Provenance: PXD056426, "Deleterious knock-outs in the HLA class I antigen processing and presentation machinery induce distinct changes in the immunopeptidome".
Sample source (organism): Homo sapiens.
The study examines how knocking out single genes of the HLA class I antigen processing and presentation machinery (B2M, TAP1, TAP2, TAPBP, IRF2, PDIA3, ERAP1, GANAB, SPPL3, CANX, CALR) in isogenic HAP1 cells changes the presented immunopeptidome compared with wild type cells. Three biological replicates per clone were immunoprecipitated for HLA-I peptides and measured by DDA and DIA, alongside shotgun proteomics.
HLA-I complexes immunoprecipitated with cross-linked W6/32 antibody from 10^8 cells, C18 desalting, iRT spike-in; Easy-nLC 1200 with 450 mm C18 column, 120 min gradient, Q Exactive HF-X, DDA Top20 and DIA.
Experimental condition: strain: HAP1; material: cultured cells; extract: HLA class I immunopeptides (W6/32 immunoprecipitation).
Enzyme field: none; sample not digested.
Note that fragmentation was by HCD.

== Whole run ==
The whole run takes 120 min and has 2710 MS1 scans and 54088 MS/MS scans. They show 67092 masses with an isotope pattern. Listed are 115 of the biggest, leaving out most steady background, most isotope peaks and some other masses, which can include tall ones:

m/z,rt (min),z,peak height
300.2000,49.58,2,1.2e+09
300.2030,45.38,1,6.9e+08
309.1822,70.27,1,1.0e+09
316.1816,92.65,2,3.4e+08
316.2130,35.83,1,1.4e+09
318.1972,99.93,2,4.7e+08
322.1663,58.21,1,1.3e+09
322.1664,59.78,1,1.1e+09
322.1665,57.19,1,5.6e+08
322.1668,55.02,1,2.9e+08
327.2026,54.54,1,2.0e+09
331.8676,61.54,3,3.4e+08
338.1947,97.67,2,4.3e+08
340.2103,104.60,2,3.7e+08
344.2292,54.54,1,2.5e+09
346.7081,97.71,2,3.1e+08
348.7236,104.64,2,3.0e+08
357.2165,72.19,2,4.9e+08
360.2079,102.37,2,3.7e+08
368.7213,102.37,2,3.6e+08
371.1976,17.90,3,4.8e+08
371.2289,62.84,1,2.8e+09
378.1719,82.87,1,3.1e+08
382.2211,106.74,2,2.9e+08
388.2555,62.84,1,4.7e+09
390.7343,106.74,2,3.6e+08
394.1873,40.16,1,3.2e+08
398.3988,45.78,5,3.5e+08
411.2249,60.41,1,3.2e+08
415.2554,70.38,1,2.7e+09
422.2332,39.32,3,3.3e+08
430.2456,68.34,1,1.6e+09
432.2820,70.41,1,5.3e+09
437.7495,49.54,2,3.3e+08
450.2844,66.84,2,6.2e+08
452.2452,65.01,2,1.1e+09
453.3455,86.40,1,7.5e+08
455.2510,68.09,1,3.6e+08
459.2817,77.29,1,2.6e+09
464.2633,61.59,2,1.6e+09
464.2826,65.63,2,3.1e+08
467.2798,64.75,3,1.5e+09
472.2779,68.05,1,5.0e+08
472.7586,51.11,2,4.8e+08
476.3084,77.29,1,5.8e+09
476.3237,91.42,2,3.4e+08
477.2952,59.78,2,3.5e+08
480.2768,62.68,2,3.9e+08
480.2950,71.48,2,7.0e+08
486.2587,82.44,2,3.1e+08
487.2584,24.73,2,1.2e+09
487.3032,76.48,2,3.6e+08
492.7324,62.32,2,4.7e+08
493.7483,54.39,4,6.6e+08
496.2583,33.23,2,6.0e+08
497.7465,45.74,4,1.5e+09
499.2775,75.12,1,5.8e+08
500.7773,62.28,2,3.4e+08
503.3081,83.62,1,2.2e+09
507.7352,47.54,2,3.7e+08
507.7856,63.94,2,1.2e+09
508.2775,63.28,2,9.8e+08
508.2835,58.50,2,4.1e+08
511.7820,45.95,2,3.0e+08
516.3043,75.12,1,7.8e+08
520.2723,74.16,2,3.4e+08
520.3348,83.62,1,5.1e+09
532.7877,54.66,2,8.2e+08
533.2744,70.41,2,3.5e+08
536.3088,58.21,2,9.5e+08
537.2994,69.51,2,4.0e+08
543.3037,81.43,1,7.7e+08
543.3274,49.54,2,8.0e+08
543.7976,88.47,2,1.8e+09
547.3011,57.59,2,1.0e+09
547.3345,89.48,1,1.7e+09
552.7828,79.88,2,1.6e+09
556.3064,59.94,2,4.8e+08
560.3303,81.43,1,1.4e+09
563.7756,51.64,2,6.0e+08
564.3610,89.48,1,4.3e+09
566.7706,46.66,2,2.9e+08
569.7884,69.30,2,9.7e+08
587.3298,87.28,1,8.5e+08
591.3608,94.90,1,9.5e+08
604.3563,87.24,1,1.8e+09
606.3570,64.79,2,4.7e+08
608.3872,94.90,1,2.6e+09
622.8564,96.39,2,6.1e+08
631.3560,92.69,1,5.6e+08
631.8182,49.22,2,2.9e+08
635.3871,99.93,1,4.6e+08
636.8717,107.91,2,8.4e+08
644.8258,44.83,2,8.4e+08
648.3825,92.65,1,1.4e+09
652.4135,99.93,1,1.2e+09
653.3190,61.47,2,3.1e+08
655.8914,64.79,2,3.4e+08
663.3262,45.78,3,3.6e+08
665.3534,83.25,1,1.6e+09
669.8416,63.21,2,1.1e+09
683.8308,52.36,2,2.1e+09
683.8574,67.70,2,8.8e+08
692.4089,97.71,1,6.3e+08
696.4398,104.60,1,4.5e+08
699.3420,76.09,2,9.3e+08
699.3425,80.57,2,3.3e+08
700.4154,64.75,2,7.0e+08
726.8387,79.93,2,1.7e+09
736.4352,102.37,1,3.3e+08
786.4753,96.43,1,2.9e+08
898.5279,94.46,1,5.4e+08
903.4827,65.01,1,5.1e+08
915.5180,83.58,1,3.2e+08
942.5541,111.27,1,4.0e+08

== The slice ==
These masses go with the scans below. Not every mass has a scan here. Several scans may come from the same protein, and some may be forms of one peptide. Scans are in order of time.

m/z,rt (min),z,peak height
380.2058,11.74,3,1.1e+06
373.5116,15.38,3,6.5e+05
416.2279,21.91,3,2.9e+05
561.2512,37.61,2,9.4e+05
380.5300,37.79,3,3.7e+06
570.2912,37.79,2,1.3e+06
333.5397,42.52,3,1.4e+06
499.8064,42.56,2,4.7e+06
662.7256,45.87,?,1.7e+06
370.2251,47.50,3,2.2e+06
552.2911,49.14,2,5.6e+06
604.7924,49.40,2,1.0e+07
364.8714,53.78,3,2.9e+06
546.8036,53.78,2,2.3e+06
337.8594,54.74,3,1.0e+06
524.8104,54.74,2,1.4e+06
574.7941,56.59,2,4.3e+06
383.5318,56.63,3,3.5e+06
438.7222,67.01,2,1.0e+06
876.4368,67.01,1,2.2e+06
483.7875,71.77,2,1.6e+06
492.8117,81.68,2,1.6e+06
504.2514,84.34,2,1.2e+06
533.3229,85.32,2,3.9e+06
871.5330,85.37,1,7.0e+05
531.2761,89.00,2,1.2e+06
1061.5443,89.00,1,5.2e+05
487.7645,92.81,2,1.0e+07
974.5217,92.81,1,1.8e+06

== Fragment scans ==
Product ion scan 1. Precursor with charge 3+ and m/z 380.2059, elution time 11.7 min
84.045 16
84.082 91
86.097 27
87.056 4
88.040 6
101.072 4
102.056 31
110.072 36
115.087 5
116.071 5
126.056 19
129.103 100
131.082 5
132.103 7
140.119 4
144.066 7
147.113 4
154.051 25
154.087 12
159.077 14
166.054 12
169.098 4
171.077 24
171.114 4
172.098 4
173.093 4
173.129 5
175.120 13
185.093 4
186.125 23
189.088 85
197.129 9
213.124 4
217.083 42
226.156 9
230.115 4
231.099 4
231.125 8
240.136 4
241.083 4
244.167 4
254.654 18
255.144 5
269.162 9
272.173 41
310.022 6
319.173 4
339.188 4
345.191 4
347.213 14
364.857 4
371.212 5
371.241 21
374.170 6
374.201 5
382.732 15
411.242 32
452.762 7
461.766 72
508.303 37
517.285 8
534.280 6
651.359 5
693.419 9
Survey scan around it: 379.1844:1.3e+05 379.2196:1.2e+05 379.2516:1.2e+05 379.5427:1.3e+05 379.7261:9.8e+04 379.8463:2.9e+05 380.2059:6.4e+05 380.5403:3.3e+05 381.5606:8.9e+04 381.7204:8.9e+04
Marked peaks: 84.082 -> Imm-K-NH3, 189.088 -> a2, 461.766 -> y9++, 217.083 -> b2, 272.173 -> y2, 508.303 -> y4, 110.072 -> Imm-H, 411.242 -> y8++, 102.056 -> Imm-E, 186.125 -> y3++, 371.241 -> y3, 254.654 -> y4++, 84.045 -> Imm-E-H2O, 382.732 -> y7++, 159.077 -> internal-TG, 347.213 -> y6++, 175.120 -> y1, 693.419 -> y6, 197.129 -> internal-VP, 517.285 -> y10-H2O++, 452.762 -> y9-H2O++, 255.144 -> y2-NH3, 374.201 -> precursor-H2O+++, 131.082 -> internal-TG-CO, 231.099 -> internal-ET, 230.115 -> internal-TGA
Proposed peptides:
  SETGAGKHVPR, probability 0.99

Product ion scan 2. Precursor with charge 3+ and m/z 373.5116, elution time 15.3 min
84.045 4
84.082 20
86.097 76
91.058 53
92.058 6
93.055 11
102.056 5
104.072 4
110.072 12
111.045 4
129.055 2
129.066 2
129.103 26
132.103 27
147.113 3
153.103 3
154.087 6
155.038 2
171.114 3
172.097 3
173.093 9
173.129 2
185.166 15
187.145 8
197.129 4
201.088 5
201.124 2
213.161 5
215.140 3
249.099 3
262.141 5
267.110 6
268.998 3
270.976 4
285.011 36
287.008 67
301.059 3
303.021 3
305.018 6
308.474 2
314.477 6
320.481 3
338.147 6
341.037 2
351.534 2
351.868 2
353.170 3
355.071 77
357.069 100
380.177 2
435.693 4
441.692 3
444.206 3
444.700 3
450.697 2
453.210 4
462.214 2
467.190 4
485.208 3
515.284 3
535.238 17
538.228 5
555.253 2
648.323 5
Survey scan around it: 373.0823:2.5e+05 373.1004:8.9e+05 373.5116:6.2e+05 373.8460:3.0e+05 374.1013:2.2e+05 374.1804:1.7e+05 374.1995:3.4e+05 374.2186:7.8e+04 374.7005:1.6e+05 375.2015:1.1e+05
Marked peaks: 86.097 -> Imm-L/I, 132.103 -> y1, 84.082 -> Imm-K-NH3, 110.072 -> Imm-H, 173.093 -> a2, 338.147 -> b3, 102.056 -> Imm-E, 538.228 -> b5, 201.088 -> b2, 467.190 -> b4, 84.045 -> Imm-E-H2O, 485.208 -> b9-H2O++, 441.692 -> b8-H2O++, 201.124 -> y2-H2O, 450.697 -> b8++
Proposed peptides:
  AEHEAKM(+15.99)SSL, probability 0.99

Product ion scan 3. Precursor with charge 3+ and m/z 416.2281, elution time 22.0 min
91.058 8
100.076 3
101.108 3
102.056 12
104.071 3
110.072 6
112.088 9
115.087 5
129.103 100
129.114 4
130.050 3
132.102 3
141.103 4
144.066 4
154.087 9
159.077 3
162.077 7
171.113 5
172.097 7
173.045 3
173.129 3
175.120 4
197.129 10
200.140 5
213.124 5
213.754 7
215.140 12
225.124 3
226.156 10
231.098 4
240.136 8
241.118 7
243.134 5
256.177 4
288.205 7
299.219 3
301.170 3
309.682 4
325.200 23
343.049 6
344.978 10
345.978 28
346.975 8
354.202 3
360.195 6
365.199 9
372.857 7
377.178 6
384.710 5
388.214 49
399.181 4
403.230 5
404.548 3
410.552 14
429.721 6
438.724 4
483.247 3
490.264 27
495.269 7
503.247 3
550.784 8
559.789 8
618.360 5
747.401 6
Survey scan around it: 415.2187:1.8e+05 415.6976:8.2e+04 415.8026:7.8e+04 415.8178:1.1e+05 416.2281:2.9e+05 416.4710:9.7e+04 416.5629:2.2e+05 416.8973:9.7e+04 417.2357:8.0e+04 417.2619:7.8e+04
Marked peaks: 490.264 -> y4, 410.552 -> precursor-NH3+++, 102.056 -> Imm-E, 365.199 -> y6-H2O++, 112.088 -> Imm-R-NH3, 550.784 -> y9-H2O++, 559.789 -> y9++, 240.136 -> b2-H2O, 495.269 -> y8++, 241.118 -> b2-NH3, 288.205 -> y2, 429.721 -> y7-H2O++, 747.401 -> y6, 618.360 -> y5, 403.230 -> y3, 129.114 -> Imm-R, 309.682 -> y5++, 438.724 -> y7++, 101.108 -> a1, 132.102 -> y1, 483.247 -> b4-NH3, 301.170 -> y5-NH3++, 354.202 -> b3-NH3
Proposed peptides:
  KELEEKSDRL, probability 0.99

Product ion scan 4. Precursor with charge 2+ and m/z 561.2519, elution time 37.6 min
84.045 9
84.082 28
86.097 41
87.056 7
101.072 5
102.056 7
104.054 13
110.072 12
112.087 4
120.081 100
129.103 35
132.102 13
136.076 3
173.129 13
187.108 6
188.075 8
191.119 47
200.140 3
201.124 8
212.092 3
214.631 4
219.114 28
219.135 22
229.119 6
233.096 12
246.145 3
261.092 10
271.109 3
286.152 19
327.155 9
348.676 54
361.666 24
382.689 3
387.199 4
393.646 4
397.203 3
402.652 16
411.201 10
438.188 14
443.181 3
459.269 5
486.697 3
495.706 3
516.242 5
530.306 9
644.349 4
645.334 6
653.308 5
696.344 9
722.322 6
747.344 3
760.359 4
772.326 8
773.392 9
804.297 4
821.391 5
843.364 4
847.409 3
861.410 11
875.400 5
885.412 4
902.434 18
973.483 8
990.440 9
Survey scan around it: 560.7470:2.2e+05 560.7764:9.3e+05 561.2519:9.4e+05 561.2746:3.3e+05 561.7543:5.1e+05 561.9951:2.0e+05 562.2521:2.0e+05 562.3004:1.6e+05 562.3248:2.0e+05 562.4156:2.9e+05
Marked peaks: 86.097 -> Imm-L/I, 132.102 -> y1, 104.054 -> Imm-M, 233.096 -> a2, 861.410 -> y8, 261.092 -> b2, 530.306 -> y5, 84.045 -> Imm-E-H2O, 102.056 -> Imm-E, 87.056 -> Imm-N, 645.334 -> y6, 459.269 -> y4, 112.087 -> Imm-R-NH3, 760.359 -> y7, 495.706 -> b9++, 486.697 -> b9-H2O++
Proposed peptides:
  METDDAGNRL, probability 0.98

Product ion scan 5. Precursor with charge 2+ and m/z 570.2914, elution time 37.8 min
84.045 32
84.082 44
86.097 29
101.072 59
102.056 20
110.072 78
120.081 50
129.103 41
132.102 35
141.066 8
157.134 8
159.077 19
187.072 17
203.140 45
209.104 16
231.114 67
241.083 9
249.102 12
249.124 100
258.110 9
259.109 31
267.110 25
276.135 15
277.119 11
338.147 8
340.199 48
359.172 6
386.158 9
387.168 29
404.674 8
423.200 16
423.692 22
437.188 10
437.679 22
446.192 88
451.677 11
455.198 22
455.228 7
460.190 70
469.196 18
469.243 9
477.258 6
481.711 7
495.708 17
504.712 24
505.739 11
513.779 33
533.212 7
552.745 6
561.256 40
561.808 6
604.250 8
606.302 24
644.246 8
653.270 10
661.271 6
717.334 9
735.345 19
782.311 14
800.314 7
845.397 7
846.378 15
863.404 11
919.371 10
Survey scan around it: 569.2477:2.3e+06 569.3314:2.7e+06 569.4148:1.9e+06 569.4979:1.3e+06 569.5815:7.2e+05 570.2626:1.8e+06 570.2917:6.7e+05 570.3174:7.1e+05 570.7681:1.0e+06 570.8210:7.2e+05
Marked peaks: 110.072 -> Imm-H, 101.072 -> Imm-Q, 340.199 -> y3, 203.140 -> y2, 84.082 -> Imm-K-NH3, 132.102 -> y1, 84.045 -> Imm-E-H2O, 86.097 -> Imm-L/I, 102.056 -> Imm-E, 159.077 -> a2, 187.072 -> b2, 477.258 -> y8++
Proposed peptides:
  GEDQEKIHAL, probability 0.90
Probable second peptide in the scan: EFQEHEHAL (2+), giving 277.119 -> b2, 469.243 -> y4, 606.302 -> y5, 735.345 -> y6, 863.404 -> y7

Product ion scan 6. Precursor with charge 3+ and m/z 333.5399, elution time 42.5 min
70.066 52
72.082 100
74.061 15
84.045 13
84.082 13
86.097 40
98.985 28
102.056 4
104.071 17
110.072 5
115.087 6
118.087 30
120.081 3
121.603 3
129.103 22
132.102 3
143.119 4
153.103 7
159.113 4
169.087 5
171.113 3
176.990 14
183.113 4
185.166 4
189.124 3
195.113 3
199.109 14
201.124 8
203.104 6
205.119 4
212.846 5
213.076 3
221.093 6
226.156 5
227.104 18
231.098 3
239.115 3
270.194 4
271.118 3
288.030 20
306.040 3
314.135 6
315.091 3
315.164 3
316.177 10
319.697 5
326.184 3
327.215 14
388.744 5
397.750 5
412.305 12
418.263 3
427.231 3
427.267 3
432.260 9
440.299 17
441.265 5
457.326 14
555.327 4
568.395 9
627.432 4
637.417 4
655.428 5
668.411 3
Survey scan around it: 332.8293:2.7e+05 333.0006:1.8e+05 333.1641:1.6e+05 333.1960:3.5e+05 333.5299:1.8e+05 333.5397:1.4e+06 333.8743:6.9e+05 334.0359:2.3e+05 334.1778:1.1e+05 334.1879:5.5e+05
Marked peaks: 72.082 -> Imm-V, 70.066 -> Imm-P, 86.097 -> Imm-L/I, 118.087 -> y1, 227.104 -> internal-PE, 440.299 -> b4, 327.215 -> b3, 199.109 -> internal-PE-CO, 84.082 -> Imm-K-NH3, 84.045 -> Imm-E-H2O, 412.305 -> a4, 432.260 -> b8-H2O++, 568.395 -> b5, 314.135 -> internal-PES, 441.265 -> b8++, 388.744 -> b7-H2O++, 226.156 -> internal-KP, 397.750 -> b7++, 102.056 -> Imm-E, 270.194 -> b2, 205.119 -> y2, 143.119 -> internal-LG-CO, 171.113 -> internal-LG
Proposed peptides:
  RLGIKPESV, probability 0.99

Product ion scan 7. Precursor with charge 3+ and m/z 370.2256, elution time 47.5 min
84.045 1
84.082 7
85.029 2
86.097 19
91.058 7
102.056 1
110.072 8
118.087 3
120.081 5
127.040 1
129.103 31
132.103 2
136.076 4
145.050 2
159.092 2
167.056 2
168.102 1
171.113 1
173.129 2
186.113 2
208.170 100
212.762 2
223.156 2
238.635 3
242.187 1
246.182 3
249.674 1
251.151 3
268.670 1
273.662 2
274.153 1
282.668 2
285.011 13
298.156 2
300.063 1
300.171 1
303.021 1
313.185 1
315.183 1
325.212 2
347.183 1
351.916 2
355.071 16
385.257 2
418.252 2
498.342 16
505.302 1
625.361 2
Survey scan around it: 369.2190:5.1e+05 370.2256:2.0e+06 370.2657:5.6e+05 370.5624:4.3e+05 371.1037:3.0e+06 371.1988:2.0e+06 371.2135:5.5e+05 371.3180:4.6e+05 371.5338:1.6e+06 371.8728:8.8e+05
Marked peaks: 86.097 -> Imm-L/I, 110.072 -> Imm-H, 84.082 -> Imm-K-NH3, 251.151 -> b2, 238.635 -> b4-NH3++, 118.087 -> y1, 246.182 -> y2, 159.092 -> Imm-W, 273.662 -> b5-H2O++, 223.156 -> a2, 282.668 -> b5++, 347.183 -> b3-H2O, 274.153 -> b5-NH3++
Proposed peptides:
  HLNKALWKV, probability 0.90

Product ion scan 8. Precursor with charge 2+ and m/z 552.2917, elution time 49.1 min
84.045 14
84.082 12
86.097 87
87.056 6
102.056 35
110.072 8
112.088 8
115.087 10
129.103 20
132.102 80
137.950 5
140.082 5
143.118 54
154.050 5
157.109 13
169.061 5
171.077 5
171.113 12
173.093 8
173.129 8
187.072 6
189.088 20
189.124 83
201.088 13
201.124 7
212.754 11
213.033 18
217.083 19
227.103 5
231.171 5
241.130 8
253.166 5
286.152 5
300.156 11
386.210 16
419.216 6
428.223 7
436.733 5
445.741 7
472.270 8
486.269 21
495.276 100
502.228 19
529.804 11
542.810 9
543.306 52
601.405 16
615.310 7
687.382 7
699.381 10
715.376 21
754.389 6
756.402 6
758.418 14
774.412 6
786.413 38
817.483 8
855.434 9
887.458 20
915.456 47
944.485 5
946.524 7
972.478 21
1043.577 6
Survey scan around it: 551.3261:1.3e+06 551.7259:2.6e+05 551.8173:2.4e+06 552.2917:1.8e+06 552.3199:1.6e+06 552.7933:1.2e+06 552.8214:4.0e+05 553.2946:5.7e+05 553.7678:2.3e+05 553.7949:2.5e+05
Marked peaks: 86.097 -> Imm-L/I, 189.124 -> y2, 132.102 -> y1, 915.456 -> b9, 786.413 -> b8, 102.056 -> Imm-E, 715.376 -> b7, 972.478 -> b10, 486.269 -> b4, 887.458 -> a9, 189.088 -> a2, 217.083 -> b2, 84.045 -> Imm-E-H2O, 758.418 -> a8, 201.088 -> internal-AE, 171.113 -> y2-H2O, 300.156 -> y3-H2O, 112.088 -> Imm-R-NH3, 173.093 -> internal-AE-CO, 687.382 -> a7, 774.412 -> y8, 187.072 -> internal-EG, 756.402 -> y8-H2O, 169.061 -> internal-EG-H2O, 944.485 -> a10
Proposed peptides:
  SELRTGAAEGL, probability 0.99

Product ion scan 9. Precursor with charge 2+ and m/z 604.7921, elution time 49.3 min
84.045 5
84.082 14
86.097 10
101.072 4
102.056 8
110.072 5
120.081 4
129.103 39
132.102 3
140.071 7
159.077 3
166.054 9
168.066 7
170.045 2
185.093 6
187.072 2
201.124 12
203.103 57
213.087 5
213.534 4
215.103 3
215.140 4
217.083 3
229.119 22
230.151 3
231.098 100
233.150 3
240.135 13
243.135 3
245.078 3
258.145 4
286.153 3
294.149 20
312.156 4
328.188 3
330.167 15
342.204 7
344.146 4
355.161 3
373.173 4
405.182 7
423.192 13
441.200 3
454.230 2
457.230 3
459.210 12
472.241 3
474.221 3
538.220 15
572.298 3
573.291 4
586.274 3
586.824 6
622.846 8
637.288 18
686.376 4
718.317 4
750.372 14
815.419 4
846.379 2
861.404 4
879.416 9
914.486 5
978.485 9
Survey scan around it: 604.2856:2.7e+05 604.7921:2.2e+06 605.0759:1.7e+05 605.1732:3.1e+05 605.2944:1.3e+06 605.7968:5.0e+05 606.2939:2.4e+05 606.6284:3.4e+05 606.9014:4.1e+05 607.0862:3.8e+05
Marked peaks: 231.098 -> b2, 203.103 -> a2, 229.119 -> internal-EV, 294.149 -> y2, 637.288 -> y5, 538.220 -> y4, 330.167 -> b3, 750.372 -> y6, 84.082 -> Imm-K-NH3, 240.135 -> internal-EK-H2O, 423.192 -> y3, 201.124 -> internal-EV-CO, 459.210 -> b4, 86.097 -> Imm-L/I, 879.416 -> y7, 166.054 -> y1, 978.485 -> y8, 102.056 -> Imm-E, 342.204 -> internal-VEI, 405.182 -> y3-H2O, 213.087 -> b2-H2O, 914.486 -> y8-CH4SO, 84.045 -> Imm-E-H2O, 573.291 -> y5-CH4SO, 344.146 -> internal-VDE, 815.419 -> y7-CH4SO, 312.156 -> b3-H2O, 258.145 -> internal-EK, 861.404 -> y7-H2O, 686.376 -> y6-CH4SO, 215.140 -> internal-EI-CO, 373.173 -> internal-DEK, 441.200 -> b4-H2O, 457.230 -> internal-EIVD, 472.241 -> internal-VDEK, 474.221 -> y4-CH4SO, 243.135 -> internal-EI, 217.083 -> internal-DE-CO, 328.188 -> internal-IVD, 230.151 -> y2-CH4SO, 215.103 -> internal-VD, 572.298 -> b5, 355.161 -> internal-DEK-H2O, 245.078 -> internal-DE
Proposed peptides:
  TEVEIVDEKM(+15.99), probability 0.99

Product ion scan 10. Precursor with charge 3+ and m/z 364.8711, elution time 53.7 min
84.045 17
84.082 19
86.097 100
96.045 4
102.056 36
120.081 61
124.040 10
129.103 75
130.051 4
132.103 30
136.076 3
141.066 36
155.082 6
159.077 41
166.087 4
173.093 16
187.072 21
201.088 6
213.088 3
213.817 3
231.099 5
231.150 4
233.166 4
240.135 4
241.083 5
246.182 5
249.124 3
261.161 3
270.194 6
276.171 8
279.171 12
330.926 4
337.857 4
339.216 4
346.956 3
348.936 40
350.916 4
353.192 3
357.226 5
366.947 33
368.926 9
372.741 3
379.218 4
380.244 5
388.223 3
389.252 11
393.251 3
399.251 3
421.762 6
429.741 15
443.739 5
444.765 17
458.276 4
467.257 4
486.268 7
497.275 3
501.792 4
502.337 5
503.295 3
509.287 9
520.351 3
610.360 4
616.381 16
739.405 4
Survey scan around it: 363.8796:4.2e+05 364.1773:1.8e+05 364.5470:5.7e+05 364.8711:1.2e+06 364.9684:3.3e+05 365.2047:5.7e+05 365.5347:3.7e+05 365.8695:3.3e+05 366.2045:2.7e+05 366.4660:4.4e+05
Marked peaks: 86.097 -> Imm-L/I, 120.081 -> Imm-F, 159.077 -> a2, 102.056 -> Imm-E, 132.103 -> y1, 187.072 -> b2, 84.082 -> Imm-K-NH3, 444.765 -> y7-H2O++, 84.045 -> Imm-E-H2O, 279.171 -> y2, 389.252 -> y6++, 509.287 -> y8-H2O++, 380.244 -> y6-H2O++, 520.351 -> y4, 261.161 -> y2-H2O
Proposed peptides:
  GEEEKKIFL, probability 0.99

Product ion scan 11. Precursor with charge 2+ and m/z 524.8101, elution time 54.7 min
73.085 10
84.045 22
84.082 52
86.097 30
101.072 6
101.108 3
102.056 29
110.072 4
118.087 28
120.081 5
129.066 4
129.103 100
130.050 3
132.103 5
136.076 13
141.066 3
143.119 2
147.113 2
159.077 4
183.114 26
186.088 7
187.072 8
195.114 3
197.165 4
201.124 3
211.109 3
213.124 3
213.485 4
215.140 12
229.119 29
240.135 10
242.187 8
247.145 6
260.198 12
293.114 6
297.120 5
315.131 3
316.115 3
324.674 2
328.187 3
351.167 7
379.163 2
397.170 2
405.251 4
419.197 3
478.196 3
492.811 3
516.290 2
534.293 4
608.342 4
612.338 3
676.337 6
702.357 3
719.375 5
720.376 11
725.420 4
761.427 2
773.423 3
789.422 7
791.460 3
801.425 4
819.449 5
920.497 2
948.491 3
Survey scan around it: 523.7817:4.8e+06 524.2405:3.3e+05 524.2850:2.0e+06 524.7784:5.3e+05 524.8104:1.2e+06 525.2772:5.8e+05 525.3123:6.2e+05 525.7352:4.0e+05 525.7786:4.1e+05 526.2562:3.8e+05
Marked peaks: 84.082 -> Imm-K-NH3, 86.097 -> Imm-L/I, 102.056 -> Imm-E, 84.045 -> Imm-E-H2O, 260.198 -> y2, 240.135 -> b2-H2O, 242.187 -> y2-H2O, 789.422 -> b7, 676.337 -> b6, 132.103 -> y1, 725.420 -> b7-CH4SO, 612.338 -> b6-CH4SO, 101.108 -> a1, 492.811 -> precursor-CH4SO++, 761.427 -> a7, 516.290 -> precursor-NH3++
Proposed peptides:
  KESM(+15.99)AIIKL, probability 0.90

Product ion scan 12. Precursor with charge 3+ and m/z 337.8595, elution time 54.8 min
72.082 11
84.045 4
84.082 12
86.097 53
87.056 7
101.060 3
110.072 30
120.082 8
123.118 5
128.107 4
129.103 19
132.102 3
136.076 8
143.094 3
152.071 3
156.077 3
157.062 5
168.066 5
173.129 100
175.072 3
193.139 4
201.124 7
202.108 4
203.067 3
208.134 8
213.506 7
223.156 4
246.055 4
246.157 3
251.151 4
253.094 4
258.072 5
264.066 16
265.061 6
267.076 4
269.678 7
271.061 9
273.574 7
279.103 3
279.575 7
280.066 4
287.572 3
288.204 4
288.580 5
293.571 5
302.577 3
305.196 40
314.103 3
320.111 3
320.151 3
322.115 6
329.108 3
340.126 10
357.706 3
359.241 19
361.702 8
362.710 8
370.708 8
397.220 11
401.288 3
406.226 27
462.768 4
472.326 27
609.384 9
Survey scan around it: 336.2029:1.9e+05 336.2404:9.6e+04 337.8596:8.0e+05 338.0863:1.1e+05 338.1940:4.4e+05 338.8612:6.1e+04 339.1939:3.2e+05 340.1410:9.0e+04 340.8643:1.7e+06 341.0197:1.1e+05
Marked peaks: 173.129 -> a2, 86.097 -> Imm-L/I, 305.196 -> y5++, 110.072 -> Imm-H, 406.226 -> y7++, 472.326 -> y4, 359.241 -> y3, 397.220 -> y7-H2O++, 340.126 -> internal-SDH, 609.384 -> y5, 362.710 -> y6++, 201.124 -> b2, 322.115 -> internal-SDH-H2O, 251.151 -> internal-HL, 462.768 -> y8++, 253.094 -> internal-DH, 223.156 -> internal-HL-CO, 246.157 -> y2, 175.072 -> internal-SD-CO, 203.067 -> internal-SD
Proposed peptides:
  SLSDHLLRA, probability 0.99

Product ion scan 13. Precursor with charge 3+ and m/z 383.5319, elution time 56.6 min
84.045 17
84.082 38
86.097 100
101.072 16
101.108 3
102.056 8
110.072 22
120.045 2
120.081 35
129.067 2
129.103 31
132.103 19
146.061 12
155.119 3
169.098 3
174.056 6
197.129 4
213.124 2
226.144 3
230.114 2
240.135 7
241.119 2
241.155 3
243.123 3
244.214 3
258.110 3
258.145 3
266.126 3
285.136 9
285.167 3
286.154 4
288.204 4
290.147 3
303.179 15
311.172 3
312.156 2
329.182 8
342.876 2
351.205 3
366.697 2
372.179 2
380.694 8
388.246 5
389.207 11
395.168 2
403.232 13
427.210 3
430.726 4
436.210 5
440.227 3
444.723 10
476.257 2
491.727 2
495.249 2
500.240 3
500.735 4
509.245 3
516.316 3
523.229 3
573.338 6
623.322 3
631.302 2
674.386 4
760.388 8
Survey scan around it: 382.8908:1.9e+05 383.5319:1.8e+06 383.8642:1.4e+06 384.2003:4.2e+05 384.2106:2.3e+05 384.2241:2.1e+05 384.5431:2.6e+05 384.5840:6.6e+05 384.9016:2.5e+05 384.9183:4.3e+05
Marked peaks: 86.097 -> Imm-L/I, 84.082 -> Imm-K-NH3, 120.081 -> Imm-F, 110.072 -> Imm-H, 132.103 -> y1, 84.045 -> Imm-E-H2O, 101.072 -> Imm-Q, 389.207 -> y3, 444.723 -> b7++, 285.136 -> internal-FH, 102.056 -> Imm-E, 329.182 -> b3, 760.388 -> b6, 380.694 -> b6++, 240.135 -> b2-H2O, 436.210 -> b7-NH3++, 500.735 -> b8-NH3++, 623.322 -> b5, 266.126 -> internal-HQ, 101.108 -> a1, 258.110 -> internal-QE, 509.245 -> b8++, 258.145 -> b2, 311.172 -> b3-H2O, 500.240 -> b8-H2O++, 241.119 -> b2-NH3, 476.257 -> b4, 312.156 -> b3-NH3, 230.114 -> b4-NH3++, 395.168 -> internal-HQE, 372.179 -> y3-NH3
Proposed peptides:
  KEAFFHQEL, probability 0.99

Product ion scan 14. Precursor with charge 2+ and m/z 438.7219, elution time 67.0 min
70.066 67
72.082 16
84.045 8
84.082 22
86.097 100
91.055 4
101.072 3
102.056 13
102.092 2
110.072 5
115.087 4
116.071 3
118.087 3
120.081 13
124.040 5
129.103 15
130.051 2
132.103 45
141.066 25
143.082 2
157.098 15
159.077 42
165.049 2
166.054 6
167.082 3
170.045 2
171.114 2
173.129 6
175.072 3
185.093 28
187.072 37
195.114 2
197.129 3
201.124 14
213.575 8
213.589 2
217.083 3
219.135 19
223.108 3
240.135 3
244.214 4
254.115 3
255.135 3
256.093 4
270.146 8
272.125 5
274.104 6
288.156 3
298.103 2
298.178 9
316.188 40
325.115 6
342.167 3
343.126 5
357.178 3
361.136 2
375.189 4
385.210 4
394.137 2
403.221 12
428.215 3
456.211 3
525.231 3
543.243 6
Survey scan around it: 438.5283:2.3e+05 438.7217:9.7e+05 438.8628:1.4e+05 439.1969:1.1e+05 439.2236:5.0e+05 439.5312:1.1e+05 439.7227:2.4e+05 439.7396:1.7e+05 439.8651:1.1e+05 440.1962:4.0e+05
Marked peaks: 86.097 -> Imm-L/I, 70.066 -> Imm-P, 132.103 -> y1, 159.077 -> a2, 316.188 -> y3, 187.072 -> b2, 185.093 -> internal-SP, 219.135 -> y2, 157.098 -> internal-SP-CO, 201.124 -> y2-H2O, 102.056 -> Imm-E, 403.221 -> y4, 298.178 -> y3-H2O, 84.045 -> Imm-E-H2O, 270.146 -> internal-SSL-H2O, 274.104 -> b3, 543.243 -> b6-H2O, 272.125 -> internal-SPS, 343.126 -> b4-H2O, 375.189 -> internal-SSLS, 385.210 -> y4-H2O, 256.093 -> b3-H2O, 254.115 -> internal-SPS-H2O, 167.082 -> internal-SP-H2O, 175.072 -> internal-SS, 288.156 -> internal-SSL, 217.083 -> internal-ES, 456.211 -> b5-H2O, 361.136 -> b4
Proposed peptides:
  GESSLSPSL, probability 0.99

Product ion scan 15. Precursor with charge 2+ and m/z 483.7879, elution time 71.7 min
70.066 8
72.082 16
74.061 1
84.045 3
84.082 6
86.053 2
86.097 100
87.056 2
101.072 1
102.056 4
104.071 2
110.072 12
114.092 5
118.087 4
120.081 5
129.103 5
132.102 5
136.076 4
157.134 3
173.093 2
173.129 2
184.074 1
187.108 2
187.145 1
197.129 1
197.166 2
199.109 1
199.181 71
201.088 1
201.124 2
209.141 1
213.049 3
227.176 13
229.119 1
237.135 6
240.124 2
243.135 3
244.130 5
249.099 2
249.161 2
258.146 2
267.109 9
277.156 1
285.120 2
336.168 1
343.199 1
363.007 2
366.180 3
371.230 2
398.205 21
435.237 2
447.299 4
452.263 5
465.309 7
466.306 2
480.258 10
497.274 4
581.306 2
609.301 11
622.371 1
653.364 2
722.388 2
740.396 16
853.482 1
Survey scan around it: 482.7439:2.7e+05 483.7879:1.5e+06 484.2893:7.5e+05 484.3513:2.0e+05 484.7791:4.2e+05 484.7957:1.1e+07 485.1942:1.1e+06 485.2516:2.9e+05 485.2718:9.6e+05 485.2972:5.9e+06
Marked peaks: 86.097 -> Imm-L/I, 199.181 -> a2, 398.205 -> y3, 72.082 -> Imm-V, 740.396 -> y7, 227.176 -> b2, 110.072 -> Imm-H, 267.109 -> internal-HE, 237.135 -> internal-VH, 114.092 -> y1-H2O, 244.130 -> internal-SGV, 132.102 -> y1, 497.274 -> y4, 102.056 -> Imm-E, 243.135 -> y2-H2O, 366.180 -> internal-VHE, 84.045 -> Imm-E-H2O, 653.364 -> y6, 201.124 -> internal-IS, 173.129 -> internal-IS-CO, 258.146 -> internal-ISG, 371.230 -> b4, 722.388 -> y7-H2O, 249.099 -> internal-HE-H2O, 343.199 -> internal-SGVV, 209.141 -> internal-VH-CO, 853.482 -> y8
Proposed peptides:
  LISGVVHEI, probability 0.99

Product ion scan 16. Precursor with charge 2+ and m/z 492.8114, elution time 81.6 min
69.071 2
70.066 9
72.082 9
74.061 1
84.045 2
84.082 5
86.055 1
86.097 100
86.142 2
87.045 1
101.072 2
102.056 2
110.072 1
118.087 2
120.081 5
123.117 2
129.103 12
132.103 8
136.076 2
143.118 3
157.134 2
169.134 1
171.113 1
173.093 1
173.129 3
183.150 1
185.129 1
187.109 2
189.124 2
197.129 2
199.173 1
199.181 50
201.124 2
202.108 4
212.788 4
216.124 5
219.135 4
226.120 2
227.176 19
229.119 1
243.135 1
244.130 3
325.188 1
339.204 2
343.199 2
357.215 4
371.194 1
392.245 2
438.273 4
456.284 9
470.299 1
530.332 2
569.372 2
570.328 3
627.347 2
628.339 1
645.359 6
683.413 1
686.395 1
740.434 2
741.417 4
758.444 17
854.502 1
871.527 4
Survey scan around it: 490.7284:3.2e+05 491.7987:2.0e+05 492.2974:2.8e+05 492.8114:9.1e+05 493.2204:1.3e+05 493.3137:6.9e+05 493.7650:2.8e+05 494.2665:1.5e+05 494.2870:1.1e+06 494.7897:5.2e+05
Marked peaks: 86.097 -> Imm-L/I, 199.181 -> a2, 227.176 -> b2, 758.444 -> y7, 456.284 -> internal-LDKV, 72.082 -> Imm-V, 132.103 -> y1, 645.359 -> y6, 84.082 -> Imm-K-NH3, 871.527 -> y8, 741.417 -> y7-NH3, 357.215 -> internal-LDK, 244.130 -> internal-DK, 530.332 -> y5, 189.124 -> y2, 740.434 -> y7-H2O, 627.347 -> y6-H2O, 201.124 -> internal-LD-CO, 343.199 -> internal-DKV, 229.119 -> internal-LD, 470.299 -> internal-LLDK, 171.113 -> y2-H2O, 854.502 -> y8-NH3, 628.339 -> y6-NH3
Proposed peptides:
  ILLDKVNGL, probability 0.99

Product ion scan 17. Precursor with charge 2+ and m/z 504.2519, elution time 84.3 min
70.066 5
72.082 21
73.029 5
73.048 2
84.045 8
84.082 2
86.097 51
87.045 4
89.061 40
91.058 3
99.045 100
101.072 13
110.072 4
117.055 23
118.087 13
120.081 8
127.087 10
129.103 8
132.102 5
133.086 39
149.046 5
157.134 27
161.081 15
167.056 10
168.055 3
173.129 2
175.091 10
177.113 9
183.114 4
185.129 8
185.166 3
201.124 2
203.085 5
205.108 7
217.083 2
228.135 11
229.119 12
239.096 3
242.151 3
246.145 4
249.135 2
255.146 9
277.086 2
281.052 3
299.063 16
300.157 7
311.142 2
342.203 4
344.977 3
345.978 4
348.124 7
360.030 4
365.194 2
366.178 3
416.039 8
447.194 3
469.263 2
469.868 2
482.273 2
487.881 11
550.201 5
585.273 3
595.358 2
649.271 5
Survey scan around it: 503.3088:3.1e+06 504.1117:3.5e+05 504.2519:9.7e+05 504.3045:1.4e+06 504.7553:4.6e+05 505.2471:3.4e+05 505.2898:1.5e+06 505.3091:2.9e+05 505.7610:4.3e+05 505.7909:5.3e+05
Marked peaks: 86.097 -> Imm-L/I, 72.082 -> Imm-V, 101.072 -> Imm-Q, 118.087 -> y1, 229.119 -> y2-NH3, 228.135 -> y2-H2O, 175.091 -> a2, 84.045 -> Imm-E-H2O, 348.124 -> internal-AEM(+15.99), 649.271 -> b6, 203.085 -> b2, 550.201 -> b5, 342.203 -> y3-NH3, 246.145 -> y2, 585.273 -> b6-CH4SO, 447.194 -> internal-AEM(+15.99)V
Proposed peptides:
  AMAEM(+15.99)VLQV, probability 0.98

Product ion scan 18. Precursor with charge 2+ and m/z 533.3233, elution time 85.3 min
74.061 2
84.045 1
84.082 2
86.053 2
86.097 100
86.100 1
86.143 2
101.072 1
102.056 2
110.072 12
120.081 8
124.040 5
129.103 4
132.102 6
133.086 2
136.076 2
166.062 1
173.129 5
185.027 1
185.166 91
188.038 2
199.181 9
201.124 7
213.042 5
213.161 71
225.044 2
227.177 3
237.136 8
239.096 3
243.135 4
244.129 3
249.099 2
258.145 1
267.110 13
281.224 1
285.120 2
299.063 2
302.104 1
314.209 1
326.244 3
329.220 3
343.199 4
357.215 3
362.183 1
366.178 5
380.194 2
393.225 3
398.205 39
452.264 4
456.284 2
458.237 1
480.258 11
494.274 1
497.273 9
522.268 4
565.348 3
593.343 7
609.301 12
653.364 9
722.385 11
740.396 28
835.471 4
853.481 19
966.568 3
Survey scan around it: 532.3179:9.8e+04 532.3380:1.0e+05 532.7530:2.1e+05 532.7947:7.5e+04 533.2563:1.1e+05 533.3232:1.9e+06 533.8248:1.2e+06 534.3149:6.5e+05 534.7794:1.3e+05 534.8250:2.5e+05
Compared with scan 15, this peptide measures about 99.07 Da heavier. Shared peaks include scan 15's y1, y3, y4, y6, y7 and y8. Moved by the same mass: scan 15's b2 to 326.244 (b3 here).
Marked peaks: 86.097 -> Imm-L/I, 185.166 -> a2, 213.161 -> b2, 398.205 -> y3, 740.396 -> y7, 853.481 -> y8, 267.110 -> internal-HE, 110.072 -> Imm-H, 722.385 -> y7-H2O, 199.181 -> internal-LI-CO, 653.364 -> y6, 497.273 -> y4, 237.136 -> internal-VH, 201.124 -> internal-IS, 132.102 -> y1, 173.129 -> internal-IS-CO, 366.178 -> internal-VHE, 343.199 -> internal-SGVV, 243.135 -> y2-H2O, 835.471 -> y8-H2O, 393.225 -> internal-GVVH, 357.215 -> internal-ISGV, 227.177 -> internal-LI, 244.129 -> internal-SGV, 966.568 -> y9, 326.244 -> b3, 249.099 -> internal-HE-H2O, 102.056 -> Imm-E, 380.194 -> y3-H2O, 84.045 -> Imm-E-H2O, 258.145 -> internal-ISG, 314.209 -> internal-LIS
Proposed peptides:
  VLISGVVHEI, probability 0.99

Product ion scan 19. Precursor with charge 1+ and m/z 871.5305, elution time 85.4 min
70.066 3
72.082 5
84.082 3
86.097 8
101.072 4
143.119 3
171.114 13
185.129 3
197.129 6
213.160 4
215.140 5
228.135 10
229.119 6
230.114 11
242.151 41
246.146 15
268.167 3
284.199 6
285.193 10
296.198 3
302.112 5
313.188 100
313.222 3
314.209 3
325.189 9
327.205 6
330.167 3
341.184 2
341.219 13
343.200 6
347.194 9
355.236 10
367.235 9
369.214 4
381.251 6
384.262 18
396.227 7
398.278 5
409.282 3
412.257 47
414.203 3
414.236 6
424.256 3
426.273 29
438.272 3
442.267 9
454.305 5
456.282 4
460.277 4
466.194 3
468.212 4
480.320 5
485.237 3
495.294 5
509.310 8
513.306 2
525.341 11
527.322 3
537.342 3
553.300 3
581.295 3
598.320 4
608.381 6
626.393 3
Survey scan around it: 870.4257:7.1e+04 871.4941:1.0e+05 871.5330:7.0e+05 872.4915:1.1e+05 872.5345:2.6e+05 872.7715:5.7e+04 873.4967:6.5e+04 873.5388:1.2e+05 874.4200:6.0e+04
Marked peaks: 313.188 -> b4, 412.257 -> b5, 242.151 -> b3, 384.262 -> a5, 246.146 -> y2, 341.219 -> internal-VAAV, 171.114 -> b2, 230.114 -> internal-TQ, 525.341 -> b6, 285.193 -> a4, 355.236 -> internal-AAVL, 228.135 -> y2-H2O, 325.189 -> internal-LTQ-H2O, 347.194 -> y3, 442.267 -> y4-H2O, 86.097 -> Imm-L/I, 284.199 -> internal-AVL, 343.200 -> internal-LTQ, 197.129 -> internal-LT-H2O, 608.381 -> b7-H2O, 72.082 -> Imm-V, 215.140 -> internal-LT, 101.072 -> Imm-Q, 213.160 -> internal-VL, 460.277 -> y4, 296.198 -> internal-VLT-H2O, 143.119 -> a2, 314.209 -> internal-VLT, 626.393 -> b7
Proposed peptides:
  AVAAVLTQV, probability 0.80
  LQAVITNL, probability 0.10

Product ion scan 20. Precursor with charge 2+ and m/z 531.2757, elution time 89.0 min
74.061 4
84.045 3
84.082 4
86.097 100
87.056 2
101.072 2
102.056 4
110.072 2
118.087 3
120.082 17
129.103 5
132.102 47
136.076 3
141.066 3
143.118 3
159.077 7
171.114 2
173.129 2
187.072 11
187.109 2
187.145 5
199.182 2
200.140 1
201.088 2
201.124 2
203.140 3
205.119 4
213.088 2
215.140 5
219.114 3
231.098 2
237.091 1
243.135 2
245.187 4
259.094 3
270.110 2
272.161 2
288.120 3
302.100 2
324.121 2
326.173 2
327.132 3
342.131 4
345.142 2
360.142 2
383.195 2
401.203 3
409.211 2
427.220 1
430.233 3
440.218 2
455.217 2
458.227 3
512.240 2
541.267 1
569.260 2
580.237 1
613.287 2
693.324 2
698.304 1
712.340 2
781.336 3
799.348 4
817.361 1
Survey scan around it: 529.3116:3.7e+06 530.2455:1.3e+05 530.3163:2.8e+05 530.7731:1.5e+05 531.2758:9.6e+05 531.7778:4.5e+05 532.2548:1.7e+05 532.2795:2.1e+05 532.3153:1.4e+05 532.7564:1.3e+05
Marked peaks: 86.097 -> Imm-L/I, 132.102 -> y1, 187.072 -> b2, 159.077 -> a2, 215.140 -> internal-TI, 187.145 -> internal-TI-CO, 74.061 -> Imm-T, 245.187 -> y2, 799.348 -> b8-H2O, 102.056 -> Imm-E, 342.131 -> internal-EET-H2O, 143.118 -> internal-GI-CO, 84.045 -> Imm-E-H2O, 430.233 -> a5, 288.120 -> b3, 401.203 -> internal-ETGI, 458.227 -> b5, 259.094 -> internal-EE, 327.132 -> b4-H2O, 231.098 -> internal-ET, 243.135 -> internal-IE, 440.218 -> b5-H2O, 272.161 -> internal-TGI, 345.142 -> b4, 360.142 -> internal-EET, 171.114 -> internal-GI, 569.260 -> b6-H2O, 213.088 -> internal-ET-H2O, 270.110 -> b3-H2O, 698.304 -> b7-H2O, 817.361 -> b8
Proposed peptides:
  GETGIEETIL, probability 0.99

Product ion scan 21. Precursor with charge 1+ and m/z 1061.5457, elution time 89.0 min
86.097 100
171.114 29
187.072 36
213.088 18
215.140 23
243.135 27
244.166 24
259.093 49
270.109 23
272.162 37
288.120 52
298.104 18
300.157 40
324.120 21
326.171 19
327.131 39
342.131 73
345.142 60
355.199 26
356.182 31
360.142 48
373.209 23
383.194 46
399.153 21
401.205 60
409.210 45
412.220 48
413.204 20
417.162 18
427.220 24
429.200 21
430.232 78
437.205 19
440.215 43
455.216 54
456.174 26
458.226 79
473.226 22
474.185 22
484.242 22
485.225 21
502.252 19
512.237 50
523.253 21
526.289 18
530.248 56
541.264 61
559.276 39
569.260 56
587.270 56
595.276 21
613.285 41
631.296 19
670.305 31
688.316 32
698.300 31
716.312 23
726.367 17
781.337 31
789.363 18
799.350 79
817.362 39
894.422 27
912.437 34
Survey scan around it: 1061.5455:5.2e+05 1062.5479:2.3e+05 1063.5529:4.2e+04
Same neutral mass as scan 20, in a different charge state and at about the same time. Shared peaks include scan 20's b2, b3, b4, b5 and b8.
Marked peaks: 86.097 -> Imm-L/I, 799.350 -> b8-H2O, 458.226 -> b5, 430.232 -> a5, 342.131 -> internal-EET-H2O, 401.205 -> internal-ETGI, 345.142 -> b4, 587.270 -> b6, 569.260 -> b6-H2O, 288.120 -> b3, 360.142 -> internal-EET, 440.215 -> b5-H2O, 300.157 -> internal-GIE, 817.362 -> b8, 559.276 -> a6, 272.162 -> internal-TGI, 187.072 -> b2, 912.437 -> b9-H2O, 688.316 -> a7, 698.300 -> b7-H2O, 716.312 -> b7, 473.226 -> internal-IEET, 429.200 -> internal-GIEE, 789.363 -> a8
Proposed peptides:
  GETGIEETIL, probability 0.99

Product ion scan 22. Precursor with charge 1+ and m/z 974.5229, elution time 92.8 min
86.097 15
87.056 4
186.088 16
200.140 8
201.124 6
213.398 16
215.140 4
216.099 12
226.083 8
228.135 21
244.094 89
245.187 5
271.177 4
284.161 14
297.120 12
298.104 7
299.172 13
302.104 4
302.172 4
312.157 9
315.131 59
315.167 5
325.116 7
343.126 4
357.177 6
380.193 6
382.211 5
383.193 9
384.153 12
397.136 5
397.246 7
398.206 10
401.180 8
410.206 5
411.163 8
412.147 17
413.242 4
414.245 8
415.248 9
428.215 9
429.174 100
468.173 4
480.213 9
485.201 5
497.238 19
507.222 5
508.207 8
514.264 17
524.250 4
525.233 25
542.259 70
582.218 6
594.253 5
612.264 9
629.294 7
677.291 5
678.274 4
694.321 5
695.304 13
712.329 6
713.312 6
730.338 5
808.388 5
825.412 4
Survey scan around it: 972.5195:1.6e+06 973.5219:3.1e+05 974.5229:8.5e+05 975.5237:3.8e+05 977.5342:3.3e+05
Marked peaks: 429.174 -> b4, 244.094 -> b2, 542.259 -> b5, 315.131 -> b3, 525.233 -> b5-NH3, 228.135 -> internal-NI, 514.264 -> a5, 412.147 -> b4-NH3, 186.088 -> internal-AN, 86.097 -> Imm-L/I, 284.161 -> internal-IST-H2O, 299.172 -> internal-ANI, 216.099 -> a2, 428.215 -> internal-EANI, 612.264 -> b6-NH3, 411.163 -> b4-H2O, 401.180 -> a4, 200.140 -> internal-NI-CO, 629.294 -> b6, 201.124 -> internal-IS, 713.312 -> b7-NH3, 712.329 -> b7-H2O, 245.187 -> y2, 730.338 -> b7, 315.167 -> internal-NIS, 87.056 -> a1, 524.250 -> b5-H2O, 215.140 -> internal-TL, 302.172 -> internal-IST, 825.412 -> b8-H2O
Proposed peptides:
  NEANISTLL, probability 0.99

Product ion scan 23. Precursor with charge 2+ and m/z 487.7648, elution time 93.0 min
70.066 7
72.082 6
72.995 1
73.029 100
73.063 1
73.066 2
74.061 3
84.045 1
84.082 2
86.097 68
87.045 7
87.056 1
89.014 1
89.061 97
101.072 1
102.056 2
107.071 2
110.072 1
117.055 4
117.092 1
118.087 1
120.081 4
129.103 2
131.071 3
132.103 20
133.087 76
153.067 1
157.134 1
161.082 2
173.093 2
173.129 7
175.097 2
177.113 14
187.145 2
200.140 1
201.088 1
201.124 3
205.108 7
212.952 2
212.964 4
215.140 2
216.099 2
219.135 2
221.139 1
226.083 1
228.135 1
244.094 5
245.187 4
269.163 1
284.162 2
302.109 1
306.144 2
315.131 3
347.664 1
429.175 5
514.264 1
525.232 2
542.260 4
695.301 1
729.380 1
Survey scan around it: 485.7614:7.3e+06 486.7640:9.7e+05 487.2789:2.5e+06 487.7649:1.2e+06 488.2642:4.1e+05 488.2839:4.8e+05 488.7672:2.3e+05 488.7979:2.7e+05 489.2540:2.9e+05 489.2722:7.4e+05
The same neutral mass as scan 22, in a different charge state and at about the same time. The peaks in common include scan 22's b2, b3, b4, b5 and y2.
Marked peaks: 86.097 -> Imm-L/I, 132.103 -> y1, 429.175 -> b4, 244.094 -> b2, 542.260 -> b5, 245.187 -> y2, 74.061 -> Imm-T, 315.131 -> b3, 102.056 -> Imm-E, 525.232 -> b5-NH3, 216.099 -> a2, 84.045 -> Imm-E-H2O, 226.083 -> b2-H2O, 87.056 -> a1, 514.264 -> a5
Proposed peptides:
  NEANISTLL, probability 0.99

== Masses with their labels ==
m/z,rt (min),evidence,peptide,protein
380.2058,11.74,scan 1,SETGAGKHVPR,TUBA1A (or a close relative)
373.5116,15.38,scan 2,AEHEAKM(+15.99)SSL,UACA
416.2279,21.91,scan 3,KELEEKSDRL,SLC39A3
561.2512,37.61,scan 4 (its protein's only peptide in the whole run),METDDAGNRL,MED31 (rests on one peptide)
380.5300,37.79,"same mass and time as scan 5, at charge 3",GEDQEKIHAL,UACA
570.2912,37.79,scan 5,GEDQEKIHAL,UACA
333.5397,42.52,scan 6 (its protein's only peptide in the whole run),RLGIKPESV,CSRP2 (rests on one peptide)
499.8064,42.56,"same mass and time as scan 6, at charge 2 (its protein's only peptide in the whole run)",RLGIKPESV,CSRP2 (rests on one peptide)
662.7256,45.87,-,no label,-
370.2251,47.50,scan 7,HLNKALWKV,BUB1B
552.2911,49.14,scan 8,SELRTGAAEGL,NCAPG
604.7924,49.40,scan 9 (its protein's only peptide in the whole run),TEVEIVDEKM(+15.99),LARP1B (rests on one peptide)
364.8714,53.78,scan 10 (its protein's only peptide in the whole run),GEEEKKIFL,PIP4K2C (rests on one peptide)
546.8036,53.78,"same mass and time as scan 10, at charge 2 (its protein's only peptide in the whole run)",GEEEKKIFL,PIP4K2C (rests on one peptide)
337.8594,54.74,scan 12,SLSDHLLRA,USP9X (or a close relative)
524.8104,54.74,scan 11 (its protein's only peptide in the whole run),KESM(+15.99)AIIKL,RRAGC (rests on one peptide)
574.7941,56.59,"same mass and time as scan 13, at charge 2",KEAFFHQEL,GTF3C5
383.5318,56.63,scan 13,KEAFFHQEL,GTF3C5
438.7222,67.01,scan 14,GESSLSPSL,USP9X
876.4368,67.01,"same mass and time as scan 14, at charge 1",GESSLSPSL,USP9X
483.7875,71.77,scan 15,LISGVVHEI,MBTPS2
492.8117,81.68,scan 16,ILLDKVNGL,UACA
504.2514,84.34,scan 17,AMAEM(+15.99)VLQV,NCAPD2
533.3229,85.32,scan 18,VLISGVVHEI,MBTPS2
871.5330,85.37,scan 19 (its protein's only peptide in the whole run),AVAAVLTQV (uncertain),"SIGMAR1, if the peptide is right (rests on one peptide)"
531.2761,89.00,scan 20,GETGIEETIL,USP9X
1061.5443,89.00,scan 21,GETGIEETIL,USP9X
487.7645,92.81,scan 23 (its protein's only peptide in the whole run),NEANISTLL,AP3B1 (rests on one peptide)
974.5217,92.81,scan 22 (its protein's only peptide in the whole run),NEANISTLL,AP3B1 (rests on one peptide)

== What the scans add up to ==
- Scans 2, 5 and 16: 3 peptides of Uveal autoantigen with coiled-coil domains and ankyrin repeats (UACA, Q9BZF9). These scans cover residues 319-327, 835-844 and 926-935 of its 1416 residues.
- Scans 12, 14, 20 and 21: 3 peptides of Ubiquitin carboxyl-terminal hydrolase 9X (USP9X, Q93008). These scans cover residues 1068-1076, 1418-1427 and 2151-2159 of its 2554 residues. 1 of the peptides could also come from a close relative.
- Scans 15 and 18: 2 peptides of Membrane-bound transcription factor site-2 protease (MBTPS2, O43462). These scans cover residues 164-173 of its 519 residues.